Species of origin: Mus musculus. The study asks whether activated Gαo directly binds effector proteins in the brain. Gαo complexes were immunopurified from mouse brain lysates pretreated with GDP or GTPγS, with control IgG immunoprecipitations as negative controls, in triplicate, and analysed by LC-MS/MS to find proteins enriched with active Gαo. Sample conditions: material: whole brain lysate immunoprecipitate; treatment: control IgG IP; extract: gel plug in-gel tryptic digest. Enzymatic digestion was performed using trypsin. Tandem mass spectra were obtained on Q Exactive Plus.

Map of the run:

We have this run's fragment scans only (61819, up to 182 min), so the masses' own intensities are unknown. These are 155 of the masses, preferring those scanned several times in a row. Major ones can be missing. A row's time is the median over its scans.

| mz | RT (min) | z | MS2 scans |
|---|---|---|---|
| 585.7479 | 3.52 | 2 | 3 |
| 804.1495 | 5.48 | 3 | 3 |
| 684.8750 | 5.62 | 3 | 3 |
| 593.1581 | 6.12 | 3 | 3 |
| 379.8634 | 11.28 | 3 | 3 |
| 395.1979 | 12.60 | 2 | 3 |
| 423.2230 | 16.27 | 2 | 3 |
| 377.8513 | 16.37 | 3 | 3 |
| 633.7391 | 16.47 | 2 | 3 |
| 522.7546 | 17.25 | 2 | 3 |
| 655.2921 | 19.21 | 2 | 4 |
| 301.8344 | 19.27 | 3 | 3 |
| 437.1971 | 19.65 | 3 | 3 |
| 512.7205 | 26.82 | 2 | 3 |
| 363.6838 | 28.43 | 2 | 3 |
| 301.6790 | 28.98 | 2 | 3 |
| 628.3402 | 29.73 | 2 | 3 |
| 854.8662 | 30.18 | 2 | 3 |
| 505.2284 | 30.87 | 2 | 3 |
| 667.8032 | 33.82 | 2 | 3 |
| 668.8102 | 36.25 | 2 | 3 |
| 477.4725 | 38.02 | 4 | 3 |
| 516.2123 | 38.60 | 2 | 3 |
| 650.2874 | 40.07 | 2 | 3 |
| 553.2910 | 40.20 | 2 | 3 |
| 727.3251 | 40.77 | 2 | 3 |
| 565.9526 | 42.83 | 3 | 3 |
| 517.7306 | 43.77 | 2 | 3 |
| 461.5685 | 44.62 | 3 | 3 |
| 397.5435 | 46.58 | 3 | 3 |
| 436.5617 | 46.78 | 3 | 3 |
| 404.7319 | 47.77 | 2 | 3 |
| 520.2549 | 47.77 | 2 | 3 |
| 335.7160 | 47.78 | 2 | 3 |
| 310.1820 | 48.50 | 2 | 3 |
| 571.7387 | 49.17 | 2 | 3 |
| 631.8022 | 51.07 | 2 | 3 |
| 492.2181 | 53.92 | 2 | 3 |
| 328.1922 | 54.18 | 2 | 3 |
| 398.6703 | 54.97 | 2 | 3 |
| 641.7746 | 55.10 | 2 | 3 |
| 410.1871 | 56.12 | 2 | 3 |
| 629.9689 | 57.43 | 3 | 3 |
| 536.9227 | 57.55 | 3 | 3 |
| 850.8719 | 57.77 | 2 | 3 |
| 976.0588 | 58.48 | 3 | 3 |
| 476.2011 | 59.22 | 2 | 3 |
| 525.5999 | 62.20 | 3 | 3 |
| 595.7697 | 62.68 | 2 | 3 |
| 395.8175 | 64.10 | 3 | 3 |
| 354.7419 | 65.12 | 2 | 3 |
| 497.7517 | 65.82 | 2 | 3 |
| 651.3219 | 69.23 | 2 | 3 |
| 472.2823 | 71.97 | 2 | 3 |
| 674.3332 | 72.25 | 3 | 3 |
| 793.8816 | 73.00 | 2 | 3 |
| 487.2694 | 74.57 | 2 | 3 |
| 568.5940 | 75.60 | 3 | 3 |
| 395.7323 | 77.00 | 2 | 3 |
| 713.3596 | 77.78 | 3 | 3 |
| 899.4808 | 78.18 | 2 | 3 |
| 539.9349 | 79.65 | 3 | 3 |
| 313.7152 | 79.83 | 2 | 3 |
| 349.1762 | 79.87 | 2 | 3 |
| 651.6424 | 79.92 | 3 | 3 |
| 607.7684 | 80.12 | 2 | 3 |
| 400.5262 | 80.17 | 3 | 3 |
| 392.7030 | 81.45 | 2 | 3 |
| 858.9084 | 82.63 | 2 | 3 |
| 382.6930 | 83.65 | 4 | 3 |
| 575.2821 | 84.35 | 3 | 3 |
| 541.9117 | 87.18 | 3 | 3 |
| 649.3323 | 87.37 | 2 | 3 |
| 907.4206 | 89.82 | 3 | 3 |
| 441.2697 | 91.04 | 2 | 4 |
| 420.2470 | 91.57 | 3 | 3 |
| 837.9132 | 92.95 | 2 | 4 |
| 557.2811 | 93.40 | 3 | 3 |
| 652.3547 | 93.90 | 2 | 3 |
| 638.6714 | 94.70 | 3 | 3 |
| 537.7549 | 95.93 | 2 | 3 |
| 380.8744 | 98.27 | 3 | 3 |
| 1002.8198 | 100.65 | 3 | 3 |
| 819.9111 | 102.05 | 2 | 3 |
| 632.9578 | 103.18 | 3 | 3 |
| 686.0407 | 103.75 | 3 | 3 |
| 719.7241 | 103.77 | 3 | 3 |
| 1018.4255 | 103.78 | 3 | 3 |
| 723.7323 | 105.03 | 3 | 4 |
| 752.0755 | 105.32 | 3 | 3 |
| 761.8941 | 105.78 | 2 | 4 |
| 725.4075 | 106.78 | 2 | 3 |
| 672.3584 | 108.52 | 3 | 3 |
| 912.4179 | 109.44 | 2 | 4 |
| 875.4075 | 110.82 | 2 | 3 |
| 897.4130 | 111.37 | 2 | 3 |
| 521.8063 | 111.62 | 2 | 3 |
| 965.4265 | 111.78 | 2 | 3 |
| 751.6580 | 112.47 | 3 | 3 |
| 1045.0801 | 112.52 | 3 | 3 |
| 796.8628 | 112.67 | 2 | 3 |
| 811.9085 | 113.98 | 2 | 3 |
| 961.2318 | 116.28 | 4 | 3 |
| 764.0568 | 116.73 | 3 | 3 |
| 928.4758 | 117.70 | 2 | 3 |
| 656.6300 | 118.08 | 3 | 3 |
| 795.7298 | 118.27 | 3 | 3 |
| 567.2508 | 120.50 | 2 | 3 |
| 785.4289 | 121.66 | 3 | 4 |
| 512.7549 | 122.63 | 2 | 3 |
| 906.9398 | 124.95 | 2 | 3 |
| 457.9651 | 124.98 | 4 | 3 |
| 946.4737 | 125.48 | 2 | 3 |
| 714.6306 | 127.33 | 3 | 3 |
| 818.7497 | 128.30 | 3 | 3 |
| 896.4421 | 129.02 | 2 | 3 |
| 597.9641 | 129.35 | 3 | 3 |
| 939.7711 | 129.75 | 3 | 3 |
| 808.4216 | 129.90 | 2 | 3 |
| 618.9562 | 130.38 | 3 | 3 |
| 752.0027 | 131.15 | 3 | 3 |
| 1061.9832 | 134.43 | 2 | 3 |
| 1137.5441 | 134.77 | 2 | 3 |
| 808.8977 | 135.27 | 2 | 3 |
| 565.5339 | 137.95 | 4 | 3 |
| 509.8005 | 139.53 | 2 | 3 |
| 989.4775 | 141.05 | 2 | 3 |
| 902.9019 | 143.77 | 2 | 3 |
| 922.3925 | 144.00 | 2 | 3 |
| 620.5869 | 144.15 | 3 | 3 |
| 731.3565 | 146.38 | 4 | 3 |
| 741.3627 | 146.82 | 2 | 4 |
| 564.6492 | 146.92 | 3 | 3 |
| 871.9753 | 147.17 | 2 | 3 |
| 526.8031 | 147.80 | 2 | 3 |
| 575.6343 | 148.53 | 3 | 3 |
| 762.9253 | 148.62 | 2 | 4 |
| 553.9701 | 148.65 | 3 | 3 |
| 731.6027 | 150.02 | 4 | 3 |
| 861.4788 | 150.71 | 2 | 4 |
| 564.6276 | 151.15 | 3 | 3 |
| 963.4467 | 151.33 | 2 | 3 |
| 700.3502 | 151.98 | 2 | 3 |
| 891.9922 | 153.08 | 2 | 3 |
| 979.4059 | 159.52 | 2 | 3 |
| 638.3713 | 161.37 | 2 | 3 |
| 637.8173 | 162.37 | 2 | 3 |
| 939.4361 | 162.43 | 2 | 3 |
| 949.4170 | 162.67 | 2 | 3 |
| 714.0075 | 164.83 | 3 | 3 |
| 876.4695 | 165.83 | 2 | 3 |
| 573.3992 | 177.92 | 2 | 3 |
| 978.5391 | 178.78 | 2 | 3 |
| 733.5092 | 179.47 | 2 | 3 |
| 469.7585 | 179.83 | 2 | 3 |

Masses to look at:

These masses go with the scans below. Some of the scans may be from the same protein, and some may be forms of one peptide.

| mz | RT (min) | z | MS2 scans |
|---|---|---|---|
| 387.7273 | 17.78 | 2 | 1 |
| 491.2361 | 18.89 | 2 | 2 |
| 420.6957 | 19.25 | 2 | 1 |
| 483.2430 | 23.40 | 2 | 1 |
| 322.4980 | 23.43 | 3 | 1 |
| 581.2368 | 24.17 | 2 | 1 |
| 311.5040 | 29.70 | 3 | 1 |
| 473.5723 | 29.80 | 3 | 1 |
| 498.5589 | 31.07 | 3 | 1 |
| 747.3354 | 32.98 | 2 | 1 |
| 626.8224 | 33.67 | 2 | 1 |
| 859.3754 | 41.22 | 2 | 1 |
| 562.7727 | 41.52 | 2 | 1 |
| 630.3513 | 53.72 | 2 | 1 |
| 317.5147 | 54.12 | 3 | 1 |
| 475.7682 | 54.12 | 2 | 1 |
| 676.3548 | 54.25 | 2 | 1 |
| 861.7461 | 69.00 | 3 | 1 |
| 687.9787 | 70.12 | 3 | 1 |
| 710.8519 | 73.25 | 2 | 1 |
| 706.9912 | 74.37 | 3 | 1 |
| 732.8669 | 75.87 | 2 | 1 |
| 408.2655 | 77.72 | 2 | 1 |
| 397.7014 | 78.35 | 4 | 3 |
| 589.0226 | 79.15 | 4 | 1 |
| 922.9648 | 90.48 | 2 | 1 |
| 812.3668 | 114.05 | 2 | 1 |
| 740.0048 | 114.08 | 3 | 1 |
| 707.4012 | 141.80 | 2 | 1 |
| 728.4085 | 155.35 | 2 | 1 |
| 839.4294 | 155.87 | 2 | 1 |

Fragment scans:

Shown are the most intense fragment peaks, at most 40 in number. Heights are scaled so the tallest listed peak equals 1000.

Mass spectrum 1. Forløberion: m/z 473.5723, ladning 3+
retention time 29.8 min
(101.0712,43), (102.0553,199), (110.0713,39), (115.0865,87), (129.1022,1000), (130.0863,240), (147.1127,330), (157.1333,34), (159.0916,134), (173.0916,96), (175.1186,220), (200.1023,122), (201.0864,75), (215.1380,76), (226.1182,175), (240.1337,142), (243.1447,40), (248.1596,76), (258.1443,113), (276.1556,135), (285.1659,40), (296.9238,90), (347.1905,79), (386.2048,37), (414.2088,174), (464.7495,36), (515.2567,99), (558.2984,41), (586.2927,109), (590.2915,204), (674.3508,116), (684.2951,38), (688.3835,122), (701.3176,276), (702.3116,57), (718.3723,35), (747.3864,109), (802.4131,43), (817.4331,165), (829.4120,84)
Ion assignments:
147.1127: y1
276.1556: y2
590.2915: y4
285.1659: b2
414.2088: b3
515.2567: b4
586.2927: b5
701.3176: b6
829.4120: b7
129.1022: y1-H2O
130.0863: y1-NH3
258.1443: y2-H2O
386.2048: y3-H2O
684.2951: b6-NH3
558.2984: a5
101.0712: immonium Q
102.0553: immonium E
159.0916: immonium W
Sequence: RQETADKWQEK [0.99]
Source protein: Spectrin beta chain (Sptbn2, Q68FG2)

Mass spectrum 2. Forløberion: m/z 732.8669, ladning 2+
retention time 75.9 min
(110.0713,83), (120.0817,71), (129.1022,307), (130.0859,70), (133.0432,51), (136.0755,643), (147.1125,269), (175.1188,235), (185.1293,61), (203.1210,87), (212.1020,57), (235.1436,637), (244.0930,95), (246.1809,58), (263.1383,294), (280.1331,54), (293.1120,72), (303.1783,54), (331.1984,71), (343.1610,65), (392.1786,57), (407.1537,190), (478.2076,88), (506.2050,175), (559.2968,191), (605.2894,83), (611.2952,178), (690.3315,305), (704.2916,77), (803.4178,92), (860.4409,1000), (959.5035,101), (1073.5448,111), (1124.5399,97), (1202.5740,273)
Ion assignments:
175.1188: y1
303.1783: y2
559.2968: y4
690.3315: y5
803.4178: y6
860.4409: y7
959.5035: y8
1073.5448: y9
1202.5740: y10
263.1383: b2
392.1786: b3
605.2894: b5
235.1436: a2
244.0930: int. EN
293.1120: int. YE
343.1610: int. ENV
407.1537: int. YEN
136.0755: immonium Y
Sequence: VYENVGLMQQQR [0.99]
Source protein: Tyrosine-protein phosphatase non-receptor type 11 (Ptpn11, P35235)

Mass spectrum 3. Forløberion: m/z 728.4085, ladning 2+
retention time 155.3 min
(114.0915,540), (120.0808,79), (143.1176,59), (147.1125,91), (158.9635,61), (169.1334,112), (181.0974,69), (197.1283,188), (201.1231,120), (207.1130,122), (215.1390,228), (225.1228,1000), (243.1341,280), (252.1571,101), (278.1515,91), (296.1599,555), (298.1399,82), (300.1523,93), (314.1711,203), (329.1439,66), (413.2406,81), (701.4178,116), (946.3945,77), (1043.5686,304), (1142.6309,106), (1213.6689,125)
Ion assignments:
147.1125: y1
701.4178: y6
1043.5686: y9
1142.6309: y10
1213.6689: y11
243.1341: b2
314.1711: b3
413.2406: b4
225.1228: b2-H2O
296.1599: b3-H2O
114.0915: a1
215.1390: a2
300.1523: int. DIA
329.1439: int. VND
Sequence: (ac)-VTAVNDIAEQLLK [0.35]; other [0.65]
Source protein: Spectrin beta chain (Sptbn2, Q68FG2), if the peptide is right

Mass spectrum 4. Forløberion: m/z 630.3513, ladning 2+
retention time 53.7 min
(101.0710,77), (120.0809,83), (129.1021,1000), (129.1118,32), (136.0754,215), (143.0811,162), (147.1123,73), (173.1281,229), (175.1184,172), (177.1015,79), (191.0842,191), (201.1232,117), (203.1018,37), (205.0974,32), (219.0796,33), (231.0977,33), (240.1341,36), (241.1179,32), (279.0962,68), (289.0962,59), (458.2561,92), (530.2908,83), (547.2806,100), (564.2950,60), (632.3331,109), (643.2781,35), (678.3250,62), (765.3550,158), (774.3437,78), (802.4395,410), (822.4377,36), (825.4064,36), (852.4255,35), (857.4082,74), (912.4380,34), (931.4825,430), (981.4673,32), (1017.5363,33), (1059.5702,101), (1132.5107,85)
Ion assignments:
175.1184: y1
632.3331: y5
802.4395: y7
931.4825: y8
1059.5702: y9
530.2908: y9 2+
201.1232: b2
458.2561: b4
173.1281: a2
101.0710: immonium Q
129.1118: immonium R
Sequence: SLKEGLTVQER [0.99]
Source protein: Myosin phosphatase Rho-interacting protein (Mprip, Q5SWZ5)

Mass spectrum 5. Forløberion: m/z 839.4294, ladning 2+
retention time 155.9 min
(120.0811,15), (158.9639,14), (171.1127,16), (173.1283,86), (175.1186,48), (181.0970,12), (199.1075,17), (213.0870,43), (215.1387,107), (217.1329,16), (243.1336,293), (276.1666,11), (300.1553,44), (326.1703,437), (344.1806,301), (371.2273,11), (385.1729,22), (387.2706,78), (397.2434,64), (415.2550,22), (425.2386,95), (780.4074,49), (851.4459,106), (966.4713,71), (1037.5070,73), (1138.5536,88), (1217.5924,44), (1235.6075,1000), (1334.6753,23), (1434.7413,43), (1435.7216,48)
Ion assignments:
175.1186: y1
387.2706: y3
780.4074: y6
851.4459: y7
966.4713: y8
1037.5070: y9
1138.5536: y10
1235.6075: y11
1334.6753: y12
1435.7216: y13
243.1336: b2
344.1806: b3
1217.5924: y11-H2O
326.1703: b3-H2O
425.2386: b4-H2O
215.1387: a2
171.1127: int. PT-CO
181.0970: int. PT-H2O
199.1075: int. PT
385.1729: int. PTAD
120.0811: immonium F
Sequence: IETVPTADAFMDLVR [0.99]
Source protein: Excitatory amino acid transporter 4 (Slc1a6, O35544)

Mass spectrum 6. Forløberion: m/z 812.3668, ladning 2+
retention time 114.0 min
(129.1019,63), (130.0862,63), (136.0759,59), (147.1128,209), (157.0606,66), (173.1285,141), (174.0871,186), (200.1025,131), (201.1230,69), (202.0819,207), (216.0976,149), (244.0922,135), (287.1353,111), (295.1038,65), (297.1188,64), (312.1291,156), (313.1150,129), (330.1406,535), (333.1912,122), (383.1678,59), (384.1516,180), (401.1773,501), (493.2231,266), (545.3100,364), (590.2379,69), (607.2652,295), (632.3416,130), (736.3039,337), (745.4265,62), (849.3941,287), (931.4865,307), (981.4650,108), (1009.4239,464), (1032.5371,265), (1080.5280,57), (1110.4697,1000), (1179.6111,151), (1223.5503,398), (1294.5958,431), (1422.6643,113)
Ion assignments:
147.1128: y1
333.1912: y2
493.2231: y3
607.2652: y4
736.3039: y5
849.3941: y6
1009.4239: y7
1110.4697: y8
1223.5503: y9
1294.5958: y10
202.0819: b2
330.1406: b3
401.1773: b4
129.1019: y1-H2O
130.0862: y1-NH3
590.2379: y4-NH3
312.1291: b3-H2O
313.1150: b3-NH3
383.1678: b4-H2O
384.1516: b4-NH3
174.0871: a2
200.1025: int. QA
216.0976: int. SQ
244.0922: int. EN
287.1353: int. SQA
Sequence: NSQALTC(cam)LENC(cam)WK [0.99]
Source protein: Myosin phosphatase Rho-interacting protein (Mprip, Q5SWZ5)

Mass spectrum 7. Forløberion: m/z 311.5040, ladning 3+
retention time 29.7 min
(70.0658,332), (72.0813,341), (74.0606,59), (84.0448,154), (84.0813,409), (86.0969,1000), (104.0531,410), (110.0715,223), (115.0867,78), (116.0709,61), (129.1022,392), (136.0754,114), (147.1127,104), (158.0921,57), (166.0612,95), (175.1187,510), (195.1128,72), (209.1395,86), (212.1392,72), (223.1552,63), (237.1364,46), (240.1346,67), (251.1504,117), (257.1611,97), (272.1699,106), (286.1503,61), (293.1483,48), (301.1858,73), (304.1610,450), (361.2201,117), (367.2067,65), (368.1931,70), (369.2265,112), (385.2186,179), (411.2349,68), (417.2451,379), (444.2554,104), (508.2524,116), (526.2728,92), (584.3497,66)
Ion assignments:
175.1187: y1
304.1610: y2
417.2451: y3
257.1611: b2
385.2186: b3
158.0921: y1-NH3
286.1503: y2-H2O
240.1346: b2-NH3
367.2067: b3-H2O
368.1931: b3-NH3
84.0448: immonium E-H2O
84.0813: immonium K-NH3
86.0969: immonium L/I
104.0531: immonium M
Sequence: KQQMLER [0.99]
Source protein: Spectrin beta chain (Sptbn2, Q68FG2)

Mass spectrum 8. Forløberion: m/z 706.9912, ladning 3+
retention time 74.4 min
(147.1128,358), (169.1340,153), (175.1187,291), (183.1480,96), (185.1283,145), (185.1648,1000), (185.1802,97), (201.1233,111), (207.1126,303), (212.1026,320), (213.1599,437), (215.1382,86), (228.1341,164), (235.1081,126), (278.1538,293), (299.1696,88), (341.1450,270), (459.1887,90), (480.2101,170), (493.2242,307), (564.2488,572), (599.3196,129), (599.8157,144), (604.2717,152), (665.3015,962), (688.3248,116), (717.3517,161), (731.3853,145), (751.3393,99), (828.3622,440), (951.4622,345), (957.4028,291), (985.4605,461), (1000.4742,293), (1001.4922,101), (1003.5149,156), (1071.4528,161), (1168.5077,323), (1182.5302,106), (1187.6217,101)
Ion assignments:
175.1187: y1
493.2242: y4
564.2488: y5
665.3015: y6
828.3622: y7
957.4028: y8
1071.4528: y9
1168.5077: y10
235.1081: b2
751.3393: b6
951.4622: b8
207.1126: a2
201.1233: int. VT
212.1026: int. PN
341.1450: int. PNE
Sequence: AYIKDC(cam)VTPNEYTAAC(cam)SR [0.99]
Source protein: Vacuolar protein sorting-associated protein 28 homolog (Vps28, Q9D1C8)

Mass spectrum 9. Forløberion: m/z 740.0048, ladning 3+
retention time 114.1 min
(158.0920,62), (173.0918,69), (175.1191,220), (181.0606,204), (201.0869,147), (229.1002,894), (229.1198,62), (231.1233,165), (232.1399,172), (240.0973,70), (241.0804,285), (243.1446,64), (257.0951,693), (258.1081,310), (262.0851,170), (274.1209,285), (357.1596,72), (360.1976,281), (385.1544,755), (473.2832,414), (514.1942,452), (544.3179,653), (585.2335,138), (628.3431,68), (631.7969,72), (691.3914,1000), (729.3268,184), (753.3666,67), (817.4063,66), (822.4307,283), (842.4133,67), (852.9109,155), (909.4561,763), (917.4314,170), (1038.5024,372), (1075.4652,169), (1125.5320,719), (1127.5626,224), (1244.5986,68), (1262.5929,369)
Ion assignments:
175.1191: y1
232.1399: y2
360.1976: y3
473.2832: y4
544.3179: y5
691.3914: y6
822.4307: y7
909.4561: y8
1038.5024: y9
1125.5320: y10
1262.5929: y11
631.7969: y11 2+
852.9109: y15 2+
917.4314: y16 2+
257.0951: b2
385.1544: b3
514.1942: b4
585.2335: b5
158.0920: y1-NH3
1244.5986: y11-H2O
1075.4652: b9-H2O
229.1002: a2
357.1596: a3
173.0918: int. EA-CO
201.0869: int. EA
240.0973: int. QE-H2O
243.1446: int. NK
258.1081: int. QE
Sequence: C(pyrocam)LQEAENKHSESMFALQGR [0.75]; other [0.25]
Source protein: Myosin phosphatase Rho-interacting protein (Mprip, Q5SWZ5), if the peptide is right

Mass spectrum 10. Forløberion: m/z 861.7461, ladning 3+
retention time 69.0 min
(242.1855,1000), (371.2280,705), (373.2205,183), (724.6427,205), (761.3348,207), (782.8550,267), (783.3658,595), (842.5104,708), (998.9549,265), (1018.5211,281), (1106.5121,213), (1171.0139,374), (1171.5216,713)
Ion assignments:
1106.5121: y19 2+
1171.0139: y20 2+
242.1855: b2
371.2280: b3
1171.5216: y20 2+ 13C
Sequence: IKEVTEEVANKVSC(cam)AMTDEIC(cam)R picked at isotope +1 [0.30]; other [0.70]
Source protein: Mitofusin-1 (Mfn1, Q811U4), if the peptide is right

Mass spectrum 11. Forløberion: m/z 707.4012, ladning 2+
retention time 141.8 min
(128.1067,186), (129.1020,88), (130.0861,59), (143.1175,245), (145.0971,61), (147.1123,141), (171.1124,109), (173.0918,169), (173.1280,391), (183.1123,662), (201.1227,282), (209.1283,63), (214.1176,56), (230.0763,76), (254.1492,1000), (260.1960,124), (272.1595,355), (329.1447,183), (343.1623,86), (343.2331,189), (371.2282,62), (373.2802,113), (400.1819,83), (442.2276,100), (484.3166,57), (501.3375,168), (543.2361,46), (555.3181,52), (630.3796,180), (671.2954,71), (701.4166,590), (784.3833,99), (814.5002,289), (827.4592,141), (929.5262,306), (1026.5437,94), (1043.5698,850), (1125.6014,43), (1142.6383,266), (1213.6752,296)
Ion assignments:
147.1123: y1
260.1960: y2
373.2802: y3
501.3375: y4
630.3796: y5
701.4166: y6
814.5002: y7
929.5262: y8
1043.5698: y9
1142.6383: y10
1213.6752: y11
201.1227: b2
272.1595: b3
371.2282: b4
129.1020: y1-H2O
130.0861: y1-NH3
484.3166: y4-NH3
1026.5437: y9-NH3
1125.6014: y10-NH3
183.1123: b2-H2O
254.1492: b3-H2O
173.1280: a2
343.2331: a4
143.1175: int. AV-CO
145.0971: int. TA-CO
171.1124: int. AV
173.0918: int. TA
214.1176: int. VN
230.0763: int. ND
329.1447: int. VND
343.1623: int. NDI
400.1819: int. AVND
442.2276: int. VNDI
Sequence: VTAVNDIAEQLLK [0.99]
Source protein: Spectrin beta chain (Sptbn2, Q68FG2)

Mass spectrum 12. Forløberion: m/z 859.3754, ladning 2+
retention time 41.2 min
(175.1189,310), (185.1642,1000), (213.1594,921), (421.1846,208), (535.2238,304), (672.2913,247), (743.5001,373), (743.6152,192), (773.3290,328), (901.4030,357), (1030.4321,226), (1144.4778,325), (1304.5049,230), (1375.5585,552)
Ion assignments:
175.1189: y1
421.1846: y3
535.2238: y4
672.2913: y5
773.3290: y6
901.4030: y7
1030.4321: y8
1144.4778: y9
1304.5049: y10
1375.5585: y11
213.1594: b2
185.1642: a2
Sequence: LVEAC(cam)NEQTHNMDR picked at isotope +1 [0.99]
Source protein: Myotubularin-related protein 9 (Mtmr9, Q9Z2D0)

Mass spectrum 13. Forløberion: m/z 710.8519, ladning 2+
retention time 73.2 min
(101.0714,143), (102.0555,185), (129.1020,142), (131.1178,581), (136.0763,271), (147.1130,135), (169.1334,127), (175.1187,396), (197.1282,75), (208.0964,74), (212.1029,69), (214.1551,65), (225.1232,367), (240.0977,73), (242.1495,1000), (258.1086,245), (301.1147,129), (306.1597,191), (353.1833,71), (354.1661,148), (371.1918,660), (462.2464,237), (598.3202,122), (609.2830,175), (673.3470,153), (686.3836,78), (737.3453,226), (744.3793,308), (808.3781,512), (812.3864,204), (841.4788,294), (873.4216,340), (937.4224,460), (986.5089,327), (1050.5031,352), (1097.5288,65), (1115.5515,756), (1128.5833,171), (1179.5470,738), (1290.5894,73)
Ion assignments:
175.1187: y1
306.1597: y2
462.2464: y4
609.2830: y5
737.3453: y6
808.3781: y7
937.4224: y8
1050.5031: y9
1179.5470: y10
242.1495: b2
371.1918: b3
673.3470: y6-CH4SO
744.3793: y7-CH4SO
873.4216: y8-CH4SO
986.5089: y9-CH4SO
1115.5515: y10-CH4SO
1290.5894: y11-NH3
225.1232: b2-NH3
353.1833: b3-H2O
354.1661: b3-NH3
1097.5288: b10-H2O
214.1551: a2
240.0977: int. QE-H2O
258.1086: int. QE
101.0714: immonium Q
102.0555: immonium E
Sequence: IQELEAQM(ox)GVMR [0.99]
Source protein: Myosin phosphatase Rho-interacting protein (Mprip, Q5SWZ5)

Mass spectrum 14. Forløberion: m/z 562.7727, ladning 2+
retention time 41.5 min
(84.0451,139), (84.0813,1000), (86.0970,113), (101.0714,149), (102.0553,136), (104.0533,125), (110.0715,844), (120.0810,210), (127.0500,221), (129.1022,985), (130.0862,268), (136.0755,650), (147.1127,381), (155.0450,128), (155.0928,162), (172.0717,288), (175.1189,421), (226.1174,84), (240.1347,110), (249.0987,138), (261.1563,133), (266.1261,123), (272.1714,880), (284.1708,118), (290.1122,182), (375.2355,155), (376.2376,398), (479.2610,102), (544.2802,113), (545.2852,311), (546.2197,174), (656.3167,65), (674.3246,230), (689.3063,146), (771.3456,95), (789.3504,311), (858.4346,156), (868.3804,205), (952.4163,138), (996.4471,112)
Ion assignments:
147.1127: y1
261.1563: y2
479.2610: y4
240.1347: y4 2+
868.3804: y7
996.4471: y8
129.1022: y1-H2O
130.0862: y1-NH3
84.0451: immonium E-H2O
84.0813: immonium K-NH3
101.0714: immonium Q
102.0553: immonium E
104.0533: immonium M
120.0810: immonium F
Sequence: KQEMEAFNK [0.99]
Source protein: Spectrin beta chain (Sptbn2, Q68FG2)

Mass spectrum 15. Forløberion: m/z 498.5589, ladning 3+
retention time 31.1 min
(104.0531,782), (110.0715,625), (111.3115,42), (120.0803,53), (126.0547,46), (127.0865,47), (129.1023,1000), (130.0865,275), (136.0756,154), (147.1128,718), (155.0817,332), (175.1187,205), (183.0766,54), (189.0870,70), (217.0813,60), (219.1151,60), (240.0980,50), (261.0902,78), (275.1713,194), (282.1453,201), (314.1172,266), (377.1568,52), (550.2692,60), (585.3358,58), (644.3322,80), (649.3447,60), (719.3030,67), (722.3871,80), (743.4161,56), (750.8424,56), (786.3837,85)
Ion assignments:
147.1128: y1
550.2692: y4
649.3447: y5
786.3837: y6
183.0766: b2
314.1172: b3
129.1023: y1-H2O
130.0865: y1-NH3
585.3358: y5-CH4SO
155.0817: a2
261.0902: int. ME
104.0531: immonium M
110.0715: immonium H
Sequence: (pyro)-QAMEQHHVQQM(ox)K [0.98]
Source protein: Myosin phosphatase Rho-interacting protein (Mprip, Q5SWZ5)

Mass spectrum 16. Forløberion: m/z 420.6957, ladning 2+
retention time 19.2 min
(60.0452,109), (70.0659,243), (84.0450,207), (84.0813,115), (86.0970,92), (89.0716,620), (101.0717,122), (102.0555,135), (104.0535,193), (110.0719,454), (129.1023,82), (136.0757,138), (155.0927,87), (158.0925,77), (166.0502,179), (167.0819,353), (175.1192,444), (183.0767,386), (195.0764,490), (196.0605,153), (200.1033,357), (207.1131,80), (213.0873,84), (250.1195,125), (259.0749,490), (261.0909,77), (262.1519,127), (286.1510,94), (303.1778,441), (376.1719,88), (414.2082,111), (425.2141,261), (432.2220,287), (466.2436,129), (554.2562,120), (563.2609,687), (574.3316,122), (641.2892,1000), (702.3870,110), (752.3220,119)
Ion assignments:
175.1192: y1
262.1519: y2
425.2141: y3
554.2562: y4
641.2892: y5
200.1033: b2
158.0925: y1-NH3
752.3220: y6-NH3
376.1719: y6-H2O 2+
183.0767: b2-NH3
60.0452: immonium S
84.0450: immonium E-H2O
101.0717: immonium Q
102.0555: immonium E
136.0757: immonium Y
Sequence: AQSEYSR [0.99]
Source protein: Spectrin beta chain (Sptbn2, Q68FG2)

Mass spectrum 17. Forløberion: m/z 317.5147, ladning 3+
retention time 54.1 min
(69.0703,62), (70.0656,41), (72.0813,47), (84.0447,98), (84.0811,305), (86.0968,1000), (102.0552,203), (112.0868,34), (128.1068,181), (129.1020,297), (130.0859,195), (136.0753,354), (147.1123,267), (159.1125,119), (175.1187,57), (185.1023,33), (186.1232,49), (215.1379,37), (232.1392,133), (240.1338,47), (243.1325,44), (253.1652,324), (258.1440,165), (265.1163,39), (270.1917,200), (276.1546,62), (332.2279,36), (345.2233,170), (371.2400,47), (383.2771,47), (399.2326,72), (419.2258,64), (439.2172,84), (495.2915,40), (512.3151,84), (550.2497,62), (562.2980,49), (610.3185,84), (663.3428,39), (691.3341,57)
Ion assignments:
147.1123: y1
276.1546: y2
439.2172: y3
419.2258: y6 2+
270.1917: b2
383.2771: b3
512.3151: b4
129.1020: y1-H2O
130.0859: y1-NH3
258.1440: y2-H2O
550.2497: y4-H2O
253.1652: b2-NH3
495.2915: b4-NH3
215.1379: int. LE-CO
243.1325: int. LE
399.2326: int. RLE
562.2980: int. RLEY
84.0447: immonium E-H2O
84.0811: immonium K-NH3
86.0968: immonium L/I
102.0552: immonium E
112.0868: immonium R-NH3
136.0753: immonium Y
Sequence: IRLEYEK [0.99]
Source protein: Myosin phosphatase Rho-interacting protein (Mprip, Q5SWZ5)

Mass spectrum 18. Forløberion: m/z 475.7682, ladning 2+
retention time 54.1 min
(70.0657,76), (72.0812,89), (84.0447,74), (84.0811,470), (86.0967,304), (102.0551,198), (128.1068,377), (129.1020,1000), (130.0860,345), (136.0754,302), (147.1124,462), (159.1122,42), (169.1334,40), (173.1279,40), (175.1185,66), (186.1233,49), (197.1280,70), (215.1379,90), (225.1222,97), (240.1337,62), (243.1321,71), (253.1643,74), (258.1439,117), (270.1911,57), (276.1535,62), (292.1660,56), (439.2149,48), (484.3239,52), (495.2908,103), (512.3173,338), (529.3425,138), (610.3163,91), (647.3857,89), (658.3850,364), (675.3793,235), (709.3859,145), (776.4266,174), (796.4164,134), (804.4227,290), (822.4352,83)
Same neutral mass as scan 17, in a different charge state and at about the same time. Shared peaks include scan 17's b2, b4, y1, y2 and y3.
Ion assignments:
147.1124: y1
276.1535: y2
439.2149: y3
270.1911: b2
512.3173: b4
675.3793: b5
804.4227: b6
129.1020: y1-H2O
130.0860: y1-NH3
258.1439: y2-H2O
253.1643: b2-NH3
495.2908: b4-NH3
484.3239: a4
647.3857: a5
776.4266: a6
84.0447: immonium E-H2O
84.0811: immonium K-NH3
86.0967: immonium L/I
102.0551: immonium E
136.0754: immonium Y
Sequence: IRLEYEK [0.95]
Source protein: Myosin phosphatase Rho-interacting protein (Mprip, Q5SWZ5)

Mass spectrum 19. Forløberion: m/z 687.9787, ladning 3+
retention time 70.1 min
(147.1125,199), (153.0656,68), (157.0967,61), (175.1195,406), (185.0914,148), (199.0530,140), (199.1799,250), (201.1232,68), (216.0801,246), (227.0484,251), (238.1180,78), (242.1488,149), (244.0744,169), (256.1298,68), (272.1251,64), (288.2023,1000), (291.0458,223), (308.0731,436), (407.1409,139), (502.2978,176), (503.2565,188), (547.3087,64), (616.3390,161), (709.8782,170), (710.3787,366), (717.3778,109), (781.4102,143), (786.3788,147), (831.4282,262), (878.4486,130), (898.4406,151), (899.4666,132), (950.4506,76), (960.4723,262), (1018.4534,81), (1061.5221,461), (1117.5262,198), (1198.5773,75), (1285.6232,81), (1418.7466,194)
Ion assignments:
175.1195: y1
503.2565: y4
616.3390: y5
831.4282: y7
960.4723: y8
1061.5221: y9
1198.5773: y10
1285.6232: y11
308.0731: b2
407.1409: b3
244.0744: b2-CH4SO
Sequence: C(cam)M(ox)VEQLSHTENTLQAER [0.90]
Source protein: Myosin phosphatase Rho-interacting protein (Mprip, Q5SWZ5)

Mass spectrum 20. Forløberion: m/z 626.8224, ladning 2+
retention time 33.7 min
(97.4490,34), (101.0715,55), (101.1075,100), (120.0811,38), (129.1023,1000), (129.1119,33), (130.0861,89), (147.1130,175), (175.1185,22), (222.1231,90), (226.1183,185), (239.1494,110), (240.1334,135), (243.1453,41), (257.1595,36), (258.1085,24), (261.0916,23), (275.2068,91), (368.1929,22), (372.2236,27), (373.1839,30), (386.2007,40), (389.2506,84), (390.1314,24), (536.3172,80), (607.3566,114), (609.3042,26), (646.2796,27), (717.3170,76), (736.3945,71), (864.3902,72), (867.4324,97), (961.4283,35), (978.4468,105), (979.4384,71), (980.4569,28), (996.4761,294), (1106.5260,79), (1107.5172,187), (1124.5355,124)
Compared with scan 14, this peptide measures about 128.10 Da heavier. Recurring here: scan 14's y1. Moved by the same mass: scan 14's y2 to 389.2506 (y3 here), y4 to 607.3566 (y5 here), y7 to 996.4761 (y8 here), y8 to 1124.5355 (y9 here).
Ion assignments:
147.1130: y1
275.2068: y2
389.2506: y3
536.3172: y4
607.3566: y5
736.3945: y6
867.4324: y7
996.4761: y8
1124.5355: y9
257.1595: b2
386.2007: b3
646.2796: b5
717.3170: b6
864.3902: b7
978.4468: b8
1106.5260: b9
129.1023: y1-H2O
130.0861: y1-NH3
372.2236: y3-NH3
979.4384: y8-NH3
1107.5172: y9-NH3
239.1494: b2-H2O
240.1334: b2-NH3
368.1929: b3-H2O
101.1075: a1
243.1453: int. NK
258.1085: int. QE
261.0916: int. EM
390.1314: int. EME
101.0715: immonium Q
120.0811: immonium F
Sequence: KQEMEAFNKK [0.99]
Source protein: Spectrin beta chain (Sptbn2, Q68FG2)

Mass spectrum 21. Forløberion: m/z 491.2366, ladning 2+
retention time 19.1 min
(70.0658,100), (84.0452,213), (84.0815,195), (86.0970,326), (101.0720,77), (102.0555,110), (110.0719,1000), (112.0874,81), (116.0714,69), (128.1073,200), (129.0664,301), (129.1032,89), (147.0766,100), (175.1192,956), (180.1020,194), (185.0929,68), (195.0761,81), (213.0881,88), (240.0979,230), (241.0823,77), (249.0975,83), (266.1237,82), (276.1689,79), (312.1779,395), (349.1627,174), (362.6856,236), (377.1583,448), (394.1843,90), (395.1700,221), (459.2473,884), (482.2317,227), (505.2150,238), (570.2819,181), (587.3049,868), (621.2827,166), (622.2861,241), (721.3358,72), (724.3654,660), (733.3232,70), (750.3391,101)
Ion assignments:
175.1192: y1
312.1779: y2
459.2473: y3
587.3049: y4
724.3654: y5
362.6856: y5 2+
395.1700: b3
570.2819: y4-NH3
240.0979: b2-H2O
241.0823: b2-NH3
377.1583: b3-H2O
505.2150: b4-H2O
102.0555: a1
482.2317: parent-H2O 2+
266.1237: int. QH
394.1843: int. QHQ
84.0452: immonium E-H2O
101.0720: immonium Q
110.0719: immonium H
112.0874: immonium R-NH3
Sequence: EQHQFHR [0.99]
Source protein: Spectrin beta chain (Sptbn2, Q68FG2)

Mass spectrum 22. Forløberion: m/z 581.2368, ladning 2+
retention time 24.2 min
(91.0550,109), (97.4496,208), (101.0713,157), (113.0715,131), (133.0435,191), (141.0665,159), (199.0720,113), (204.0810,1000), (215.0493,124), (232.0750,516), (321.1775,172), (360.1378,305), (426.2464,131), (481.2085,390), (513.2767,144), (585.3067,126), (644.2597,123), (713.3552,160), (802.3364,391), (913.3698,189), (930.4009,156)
Ion assignments:
321.1775: y3
481.2085: y4
802.3364: y7
930.4009: y8
232.0750: b2
360.1378: b3
913.3698: y8-NH3
133.0435: a1
204.0810: a2
101.0713: immonium Q
Sequence: C(cam)AQSAYC(cam)SSK [0.99]
Source protein: Myotubularin-related protein 9 (Mtmr9, Q9Z2D0)

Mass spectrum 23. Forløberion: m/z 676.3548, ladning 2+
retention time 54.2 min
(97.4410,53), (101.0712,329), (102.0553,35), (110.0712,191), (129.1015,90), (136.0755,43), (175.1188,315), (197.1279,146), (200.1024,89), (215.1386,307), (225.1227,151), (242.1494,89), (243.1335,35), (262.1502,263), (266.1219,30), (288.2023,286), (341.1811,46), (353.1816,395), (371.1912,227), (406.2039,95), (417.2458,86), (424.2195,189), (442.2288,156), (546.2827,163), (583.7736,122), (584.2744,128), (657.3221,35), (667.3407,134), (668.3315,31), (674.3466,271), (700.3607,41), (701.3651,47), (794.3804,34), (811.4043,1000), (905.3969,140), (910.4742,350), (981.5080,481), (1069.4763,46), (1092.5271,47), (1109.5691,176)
Ion assignments:
175.1188: y1
288.2023: y2
417.2458: y3
546.2827: y4
674.3466: y5
811.4043: y6
406.2039: y6 2+
910.4742: y7
981.5080: y8
1109.5691: y9
243.1335: b2
371.1912: b3
442.2288: b4
657.3221: y5-NH3
794.3804: y6-NH3
225.1227: b2-H2O
353.1816: b3-H2O
424.2195: b4-H2O
102.0553: a1
215.1386: a2
667.3407: parent-H2O 2+
200.1024: int. QA
242.1494: int. LQ
266.1219: int. HQ
101.0712: immonium Q
110.0712: immonium H
Sequence: ELQAVHQEELR [0.99]
Source protein: Myosin phosphatase Rho-interacting protein (Mprip, Q5SWZ5)

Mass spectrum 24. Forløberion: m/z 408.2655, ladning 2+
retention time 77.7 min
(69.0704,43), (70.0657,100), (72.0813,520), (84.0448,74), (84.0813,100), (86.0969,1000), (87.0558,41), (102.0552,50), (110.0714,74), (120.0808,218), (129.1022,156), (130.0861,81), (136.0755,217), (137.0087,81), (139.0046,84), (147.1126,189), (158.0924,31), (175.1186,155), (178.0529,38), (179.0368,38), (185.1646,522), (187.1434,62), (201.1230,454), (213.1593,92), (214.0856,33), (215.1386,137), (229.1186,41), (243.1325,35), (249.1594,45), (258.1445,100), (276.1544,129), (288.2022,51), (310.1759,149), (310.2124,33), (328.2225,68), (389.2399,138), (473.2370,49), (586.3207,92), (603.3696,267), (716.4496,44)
Ion assignments:
147.1126: y1
276.1544: y2
389.2399: y3
603.3696: y5
716.4496: y6
213.1593: b2
129.1022: y1-H2O
130.0861: y1-NH3
258.1445: y2-H2O
185.1646: a2
187.1434: int. IT-CO
215.1386: int. IT
243.1325: int. IE
310.2124: int. ITL-H2O
328.2225: int. ITL
72.0813: immonium V
84.0448: immonium E-H2O
84.0813: immonium K-NH3
86.0969: immonium L/I
102.0552: immonium E
Sequence: VITLIEK [0.40]; VLTLIEK [0.40]; other [0.20]
Source protein: Myosin phosphatase Rho-interacting protein (Mprip, Q5SWZ5), if the peptide is right

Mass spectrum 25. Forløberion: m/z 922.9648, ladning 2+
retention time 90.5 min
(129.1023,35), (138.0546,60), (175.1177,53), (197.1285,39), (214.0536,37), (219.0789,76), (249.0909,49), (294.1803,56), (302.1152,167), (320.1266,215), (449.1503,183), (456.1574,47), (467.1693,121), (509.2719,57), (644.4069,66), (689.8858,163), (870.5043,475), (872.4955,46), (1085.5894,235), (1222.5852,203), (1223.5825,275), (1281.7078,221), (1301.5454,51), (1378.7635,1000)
Ion assignments:
175.1177: y1
644.4069: y6
870.5043: y8
1085.5894: y10
1281.7078: y12
1378.7635: y13
689.8858: y13 2+
219.0789: b2
320.1266: b3
302.1152: b3-H2O
449.1503: b4-H2O
197.1285: int. PV
249.0909: int. M(ox)T
294.1803: int. PPV
509.2719: int. PPVSQ
Sequence: AM(ox)TM(ox)PPVSQPEGSIVLR [0.99]
Source protein: Spectrin beta chain (Sptbn2, Q68FG2)

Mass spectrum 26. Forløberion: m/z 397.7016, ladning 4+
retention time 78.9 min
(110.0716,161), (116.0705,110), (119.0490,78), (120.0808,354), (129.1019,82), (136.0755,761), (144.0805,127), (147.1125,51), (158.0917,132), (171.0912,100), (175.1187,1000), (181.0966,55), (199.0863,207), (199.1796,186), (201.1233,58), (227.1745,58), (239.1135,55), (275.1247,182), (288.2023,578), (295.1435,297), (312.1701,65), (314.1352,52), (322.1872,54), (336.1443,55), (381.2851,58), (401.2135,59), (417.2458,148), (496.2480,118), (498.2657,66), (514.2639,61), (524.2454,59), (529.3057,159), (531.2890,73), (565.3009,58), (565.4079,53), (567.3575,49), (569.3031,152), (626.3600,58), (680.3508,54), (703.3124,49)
Ion assignments: no ion series assigned
Sequence: unassigned

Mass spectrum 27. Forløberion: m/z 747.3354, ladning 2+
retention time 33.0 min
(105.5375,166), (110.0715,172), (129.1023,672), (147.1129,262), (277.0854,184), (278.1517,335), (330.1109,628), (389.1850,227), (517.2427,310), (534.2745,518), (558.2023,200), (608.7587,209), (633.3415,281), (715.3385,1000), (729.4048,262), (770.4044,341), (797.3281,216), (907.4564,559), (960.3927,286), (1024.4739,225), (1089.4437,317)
Ion assignments:
147.1129: y1
278.1517: y2
534.2745: y4
633.3415: y5
770.4044: y6
907.4564: y7
330.1109: b3
960.3927: b8
608.7587: b10 2+
129.1023: y1-H2O
389.1850: y3-NH3
517.2427: y4-NH3
797.3281: b7-CH4SO
715.3385: parent-CH4SO 2+
277.0854: int. M(ox)E
110.0715: immonium H
Sequence: (pyro)-QAM(ox)EQHHVQQMK [0.99]
Source protein: Myosin phosphatase Rho-interacting protein (Mprip, Q5SWZ5)

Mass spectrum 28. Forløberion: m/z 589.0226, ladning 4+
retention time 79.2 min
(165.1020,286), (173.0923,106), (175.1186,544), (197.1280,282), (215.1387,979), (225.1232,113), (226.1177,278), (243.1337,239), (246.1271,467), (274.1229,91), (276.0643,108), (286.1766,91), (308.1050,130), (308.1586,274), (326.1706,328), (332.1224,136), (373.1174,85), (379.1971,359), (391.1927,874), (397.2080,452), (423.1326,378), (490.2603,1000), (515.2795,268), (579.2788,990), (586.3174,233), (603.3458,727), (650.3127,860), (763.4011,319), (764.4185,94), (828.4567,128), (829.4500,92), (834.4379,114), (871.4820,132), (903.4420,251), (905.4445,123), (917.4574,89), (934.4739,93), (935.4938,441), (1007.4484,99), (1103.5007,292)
Ion assignments:
175.1186: y1
391.1927: y3
490.2603: y4
603.3458: y5
828.4567: y7
308.1050: b2
423.1326: b3
586.3174: y5-NH3
373.1174: int. C(cam)DP
Sequence: FC(cam)DPGKEYRPC(cam)DPQLVSER [0.99]
Source protein: Spectrin beta chain (Sptbn2, Q68FG2)
Further peaks fit a co-eluting peptide: EITALAPSTM(ox)K, 2+, precursor 589.31. Ions: b2 243.1337, y5 579.2788, y6 650.3127, y7 763.4011, y8 834.4379

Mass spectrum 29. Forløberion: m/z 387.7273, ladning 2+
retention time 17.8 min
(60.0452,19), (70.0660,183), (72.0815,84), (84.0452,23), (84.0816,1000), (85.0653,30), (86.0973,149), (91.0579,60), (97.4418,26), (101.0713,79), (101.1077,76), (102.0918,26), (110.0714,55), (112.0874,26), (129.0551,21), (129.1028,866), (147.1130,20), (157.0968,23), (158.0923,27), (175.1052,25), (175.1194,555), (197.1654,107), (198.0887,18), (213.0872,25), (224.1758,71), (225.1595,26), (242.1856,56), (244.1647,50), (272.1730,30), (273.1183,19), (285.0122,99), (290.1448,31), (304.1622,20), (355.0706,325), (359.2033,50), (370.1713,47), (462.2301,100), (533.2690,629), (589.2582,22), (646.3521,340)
Ion assignments:
175.1194: y1
304.1622: y2
462.2301: y4
533.2690: y5
646.3521: y6
242.1856: b2
158.0923: y1-NH3
224.1758: b2-H2O
225.1595: b2-NH3
101.1077: a1
84.0452: immonium E-H2O
84.0816: immonium K-NH3
86.0973: immonium L/I
112.0874: immonium R-NH3
Sequence: KLAGTER [0.99]
Source protein: Spectrin beta chain (Sptbn2, Q68FG2)

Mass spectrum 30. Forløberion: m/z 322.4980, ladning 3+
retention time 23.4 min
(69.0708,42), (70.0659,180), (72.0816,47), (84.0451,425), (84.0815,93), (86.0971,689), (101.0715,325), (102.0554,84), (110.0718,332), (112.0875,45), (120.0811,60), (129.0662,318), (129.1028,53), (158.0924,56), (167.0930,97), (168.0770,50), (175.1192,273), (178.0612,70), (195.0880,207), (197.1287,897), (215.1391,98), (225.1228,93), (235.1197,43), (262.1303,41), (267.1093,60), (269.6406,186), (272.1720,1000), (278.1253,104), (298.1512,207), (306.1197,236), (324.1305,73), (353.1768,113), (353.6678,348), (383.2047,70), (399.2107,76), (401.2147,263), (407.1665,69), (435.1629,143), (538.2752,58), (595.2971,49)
Ion assignments:
175.1192: y1
272.1720: y2
401.2147: y3
538.2752: y4
269.6406: y4 2+
595.2971: y5
298.1512: y5 2+
158.0924: y1-NH3
383.2047: y3-H2O
353.6678: y6-NH3 2+
225.1228: b2-H2O
102.0554: a1
215.1391: a2
167.0930: int. GH-CO
195.0880: int. GH
267.1093: int. HE
306.1197: int. GHE-H2O
324.1305: int. GHE
70.0659: immonium P
84.0451: immonium E-H2O
86.0971: immonium L/I
101.0715: immonium Q
110.0718: immonium H
112.0875: immonium R-NH3
Sequence: EIQGHEPR [0.99]
Source protein: Spectrin beta chain (Sptbn2, Q68FG2)

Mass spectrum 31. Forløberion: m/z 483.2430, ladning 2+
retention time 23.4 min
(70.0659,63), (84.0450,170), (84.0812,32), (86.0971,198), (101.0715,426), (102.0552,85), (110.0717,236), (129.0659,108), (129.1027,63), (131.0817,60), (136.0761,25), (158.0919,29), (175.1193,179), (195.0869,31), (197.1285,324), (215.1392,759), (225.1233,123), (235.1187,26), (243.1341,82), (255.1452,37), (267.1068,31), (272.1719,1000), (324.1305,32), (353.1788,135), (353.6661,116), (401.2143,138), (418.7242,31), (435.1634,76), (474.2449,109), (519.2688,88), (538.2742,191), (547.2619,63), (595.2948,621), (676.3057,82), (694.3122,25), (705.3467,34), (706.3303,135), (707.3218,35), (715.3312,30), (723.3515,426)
The same neutral mass as scan 30, in a different charge state and at about the same time. Shared peaks include that scan's y1, y2, y3, y4 and y5.
Ion assignments:
175.1193: y1
272.1719: y2
401.2143: y3
538.2742: y4
595.2948: y5
723.3515: y6
418.7242: y7 2+
243.1341: b2
694.3122: b6
158.0919: y1-NH3
255.1452: y2-NH3
705.3467: y6-H2O
706.3303: y6-NH3
353.6661: y6-NH3 2+
225.1233: b2-H2O
353.1788: b3-H2O
547.2619: b5-H2O
676.3057: b6-H2O
102.0552: a1
215.1392: a2
195.0869: int. GH
267.1068: int. HE
324.1305: int. GHE
70.0659: immonium P
84.0450: immonium E-H2O
86.0971: immonium L/I
101.0715: immonium Q
110.0717: immonium H
Sequence: EIQGHEPR [0.99]
Source protein: Spectrin beta chain (Sptbn2, Q68FG2)

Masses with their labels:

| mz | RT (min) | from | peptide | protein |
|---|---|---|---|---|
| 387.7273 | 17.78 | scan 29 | KLAGTER | Sptbn2 |
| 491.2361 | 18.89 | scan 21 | EQHQFHR | Sptbn2 |
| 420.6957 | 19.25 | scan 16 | AQSEYSR | Sptbn2 |
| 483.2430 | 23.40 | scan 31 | EIQGHEPR | Sptbn2 |
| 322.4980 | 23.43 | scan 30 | EIQGHEPR | Sptbn2 |
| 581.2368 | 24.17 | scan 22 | C(cam)AQSAYC(cam)SSK | Mtmr9 |
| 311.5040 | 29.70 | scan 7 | KQQMLER | Sptbn2 |
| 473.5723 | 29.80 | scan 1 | RQETADKWQEK | Sptbn2 |
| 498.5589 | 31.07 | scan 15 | (pyro)-QAMEQHHVQQM(ox)K | Mprip |
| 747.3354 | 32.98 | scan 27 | (pyro)-QAM(ox)EQHHVQQMK | Mprip |
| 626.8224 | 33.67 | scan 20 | KQEMEAFNKK | Sptbn2 |
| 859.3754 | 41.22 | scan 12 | LVEAC(cam)NEQTHNMDR picked at isotope +1 | Mtmr9 |
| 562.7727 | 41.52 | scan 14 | KQEMEAFNK | Sptbn2 |
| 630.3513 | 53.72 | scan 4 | SLKEGLTVQER | Mprip |
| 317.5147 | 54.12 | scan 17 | IRLEYEK | Mprip |
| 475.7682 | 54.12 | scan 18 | IRLEYEK | Mprip |
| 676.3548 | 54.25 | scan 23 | ELQAVHQEELR | Mprip |
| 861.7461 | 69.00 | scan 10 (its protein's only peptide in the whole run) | IKEVTEEVANKVSC(cam)AMTDEIC(cam)R picked at isotope +1 (only a guess) | Mfn1, if the peptide is right (rests on one peptide) |
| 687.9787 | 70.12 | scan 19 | C(cam)M(ox)VEQLSHTENTLQAER | Mprip |
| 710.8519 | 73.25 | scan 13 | IQELEAQM(ox)GVMR | Mprip |
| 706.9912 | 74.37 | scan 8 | AYIKDC(cam)VTPNEYTAAC(cam)SR | Vps28 |
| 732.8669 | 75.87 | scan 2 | VYENVGLMQQQR | Ptpn11 |
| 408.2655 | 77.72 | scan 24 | VITLIEK (only a guess) | Mprip, if the peptide is right |
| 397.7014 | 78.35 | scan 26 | unknown | - |
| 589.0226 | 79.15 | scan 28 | FC(cam)DPGKEYRPC(cam)DPQLVSER | Sptbn2 |
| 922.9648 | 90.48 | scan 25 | AM(ox)TM(ox)PPVSQPEGSIVLR | Sptbn2 |
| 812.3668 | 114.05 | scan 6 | NSQALTC(cam)LENC(cam)WK | Mprip |
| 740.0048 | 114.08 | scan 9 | C(pyrocam)LQEAENKHSESMFALQGR (uncertain) | Mprip, if the peptide is right |
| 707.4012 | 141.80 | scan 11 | VTAVNDIAEQLLK | Sptbn2 |
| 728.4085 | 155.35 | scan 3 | (ac)-VTAVNDIAEQLLK (only a guess) | Sptbn2, if the peptide is right |
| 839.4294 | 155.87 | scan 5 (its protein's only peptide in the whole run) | IETVPTADAFMDLVR | Slc1a6 (rests on one peptide) |

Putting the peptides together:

- Scans 1, 7, 11, 14, 16, 20, 21, 25, 28, 29, 30 and 31: 11 peptides of Spectrin beta chain (Sptbn2, Q68FG2). These scans cover residues 597-615, 908-920, 1000-1006, 1117-1123, 1424-1430, 1489-1495, 1536-1543, 1995-2005, 2228-2237 and 2352-2368 of its 2388 residues. Scan 3 may belong here too.
- Scans 4, 6, 13, 15, 17, 18, 19, 23 and 27: 7 peptides of Myosin phosphatase Rho-interacting protein (Mprip, Q5SWZ5). These scans cover residues 1312-1324, 1697-1703, 1797-1813, 1828-1839, 1851-1861, 1914-1925 and 2247-2257 of its 2269 residues. Scans 9 and 24 may belong here too.
- Scans 12 and 22: 2 peptides of Myotubularin-related protein 9 (Mtmr9, Q9Z2D0). These scans cover residues 281-294 and 380-389 of its 545 residues.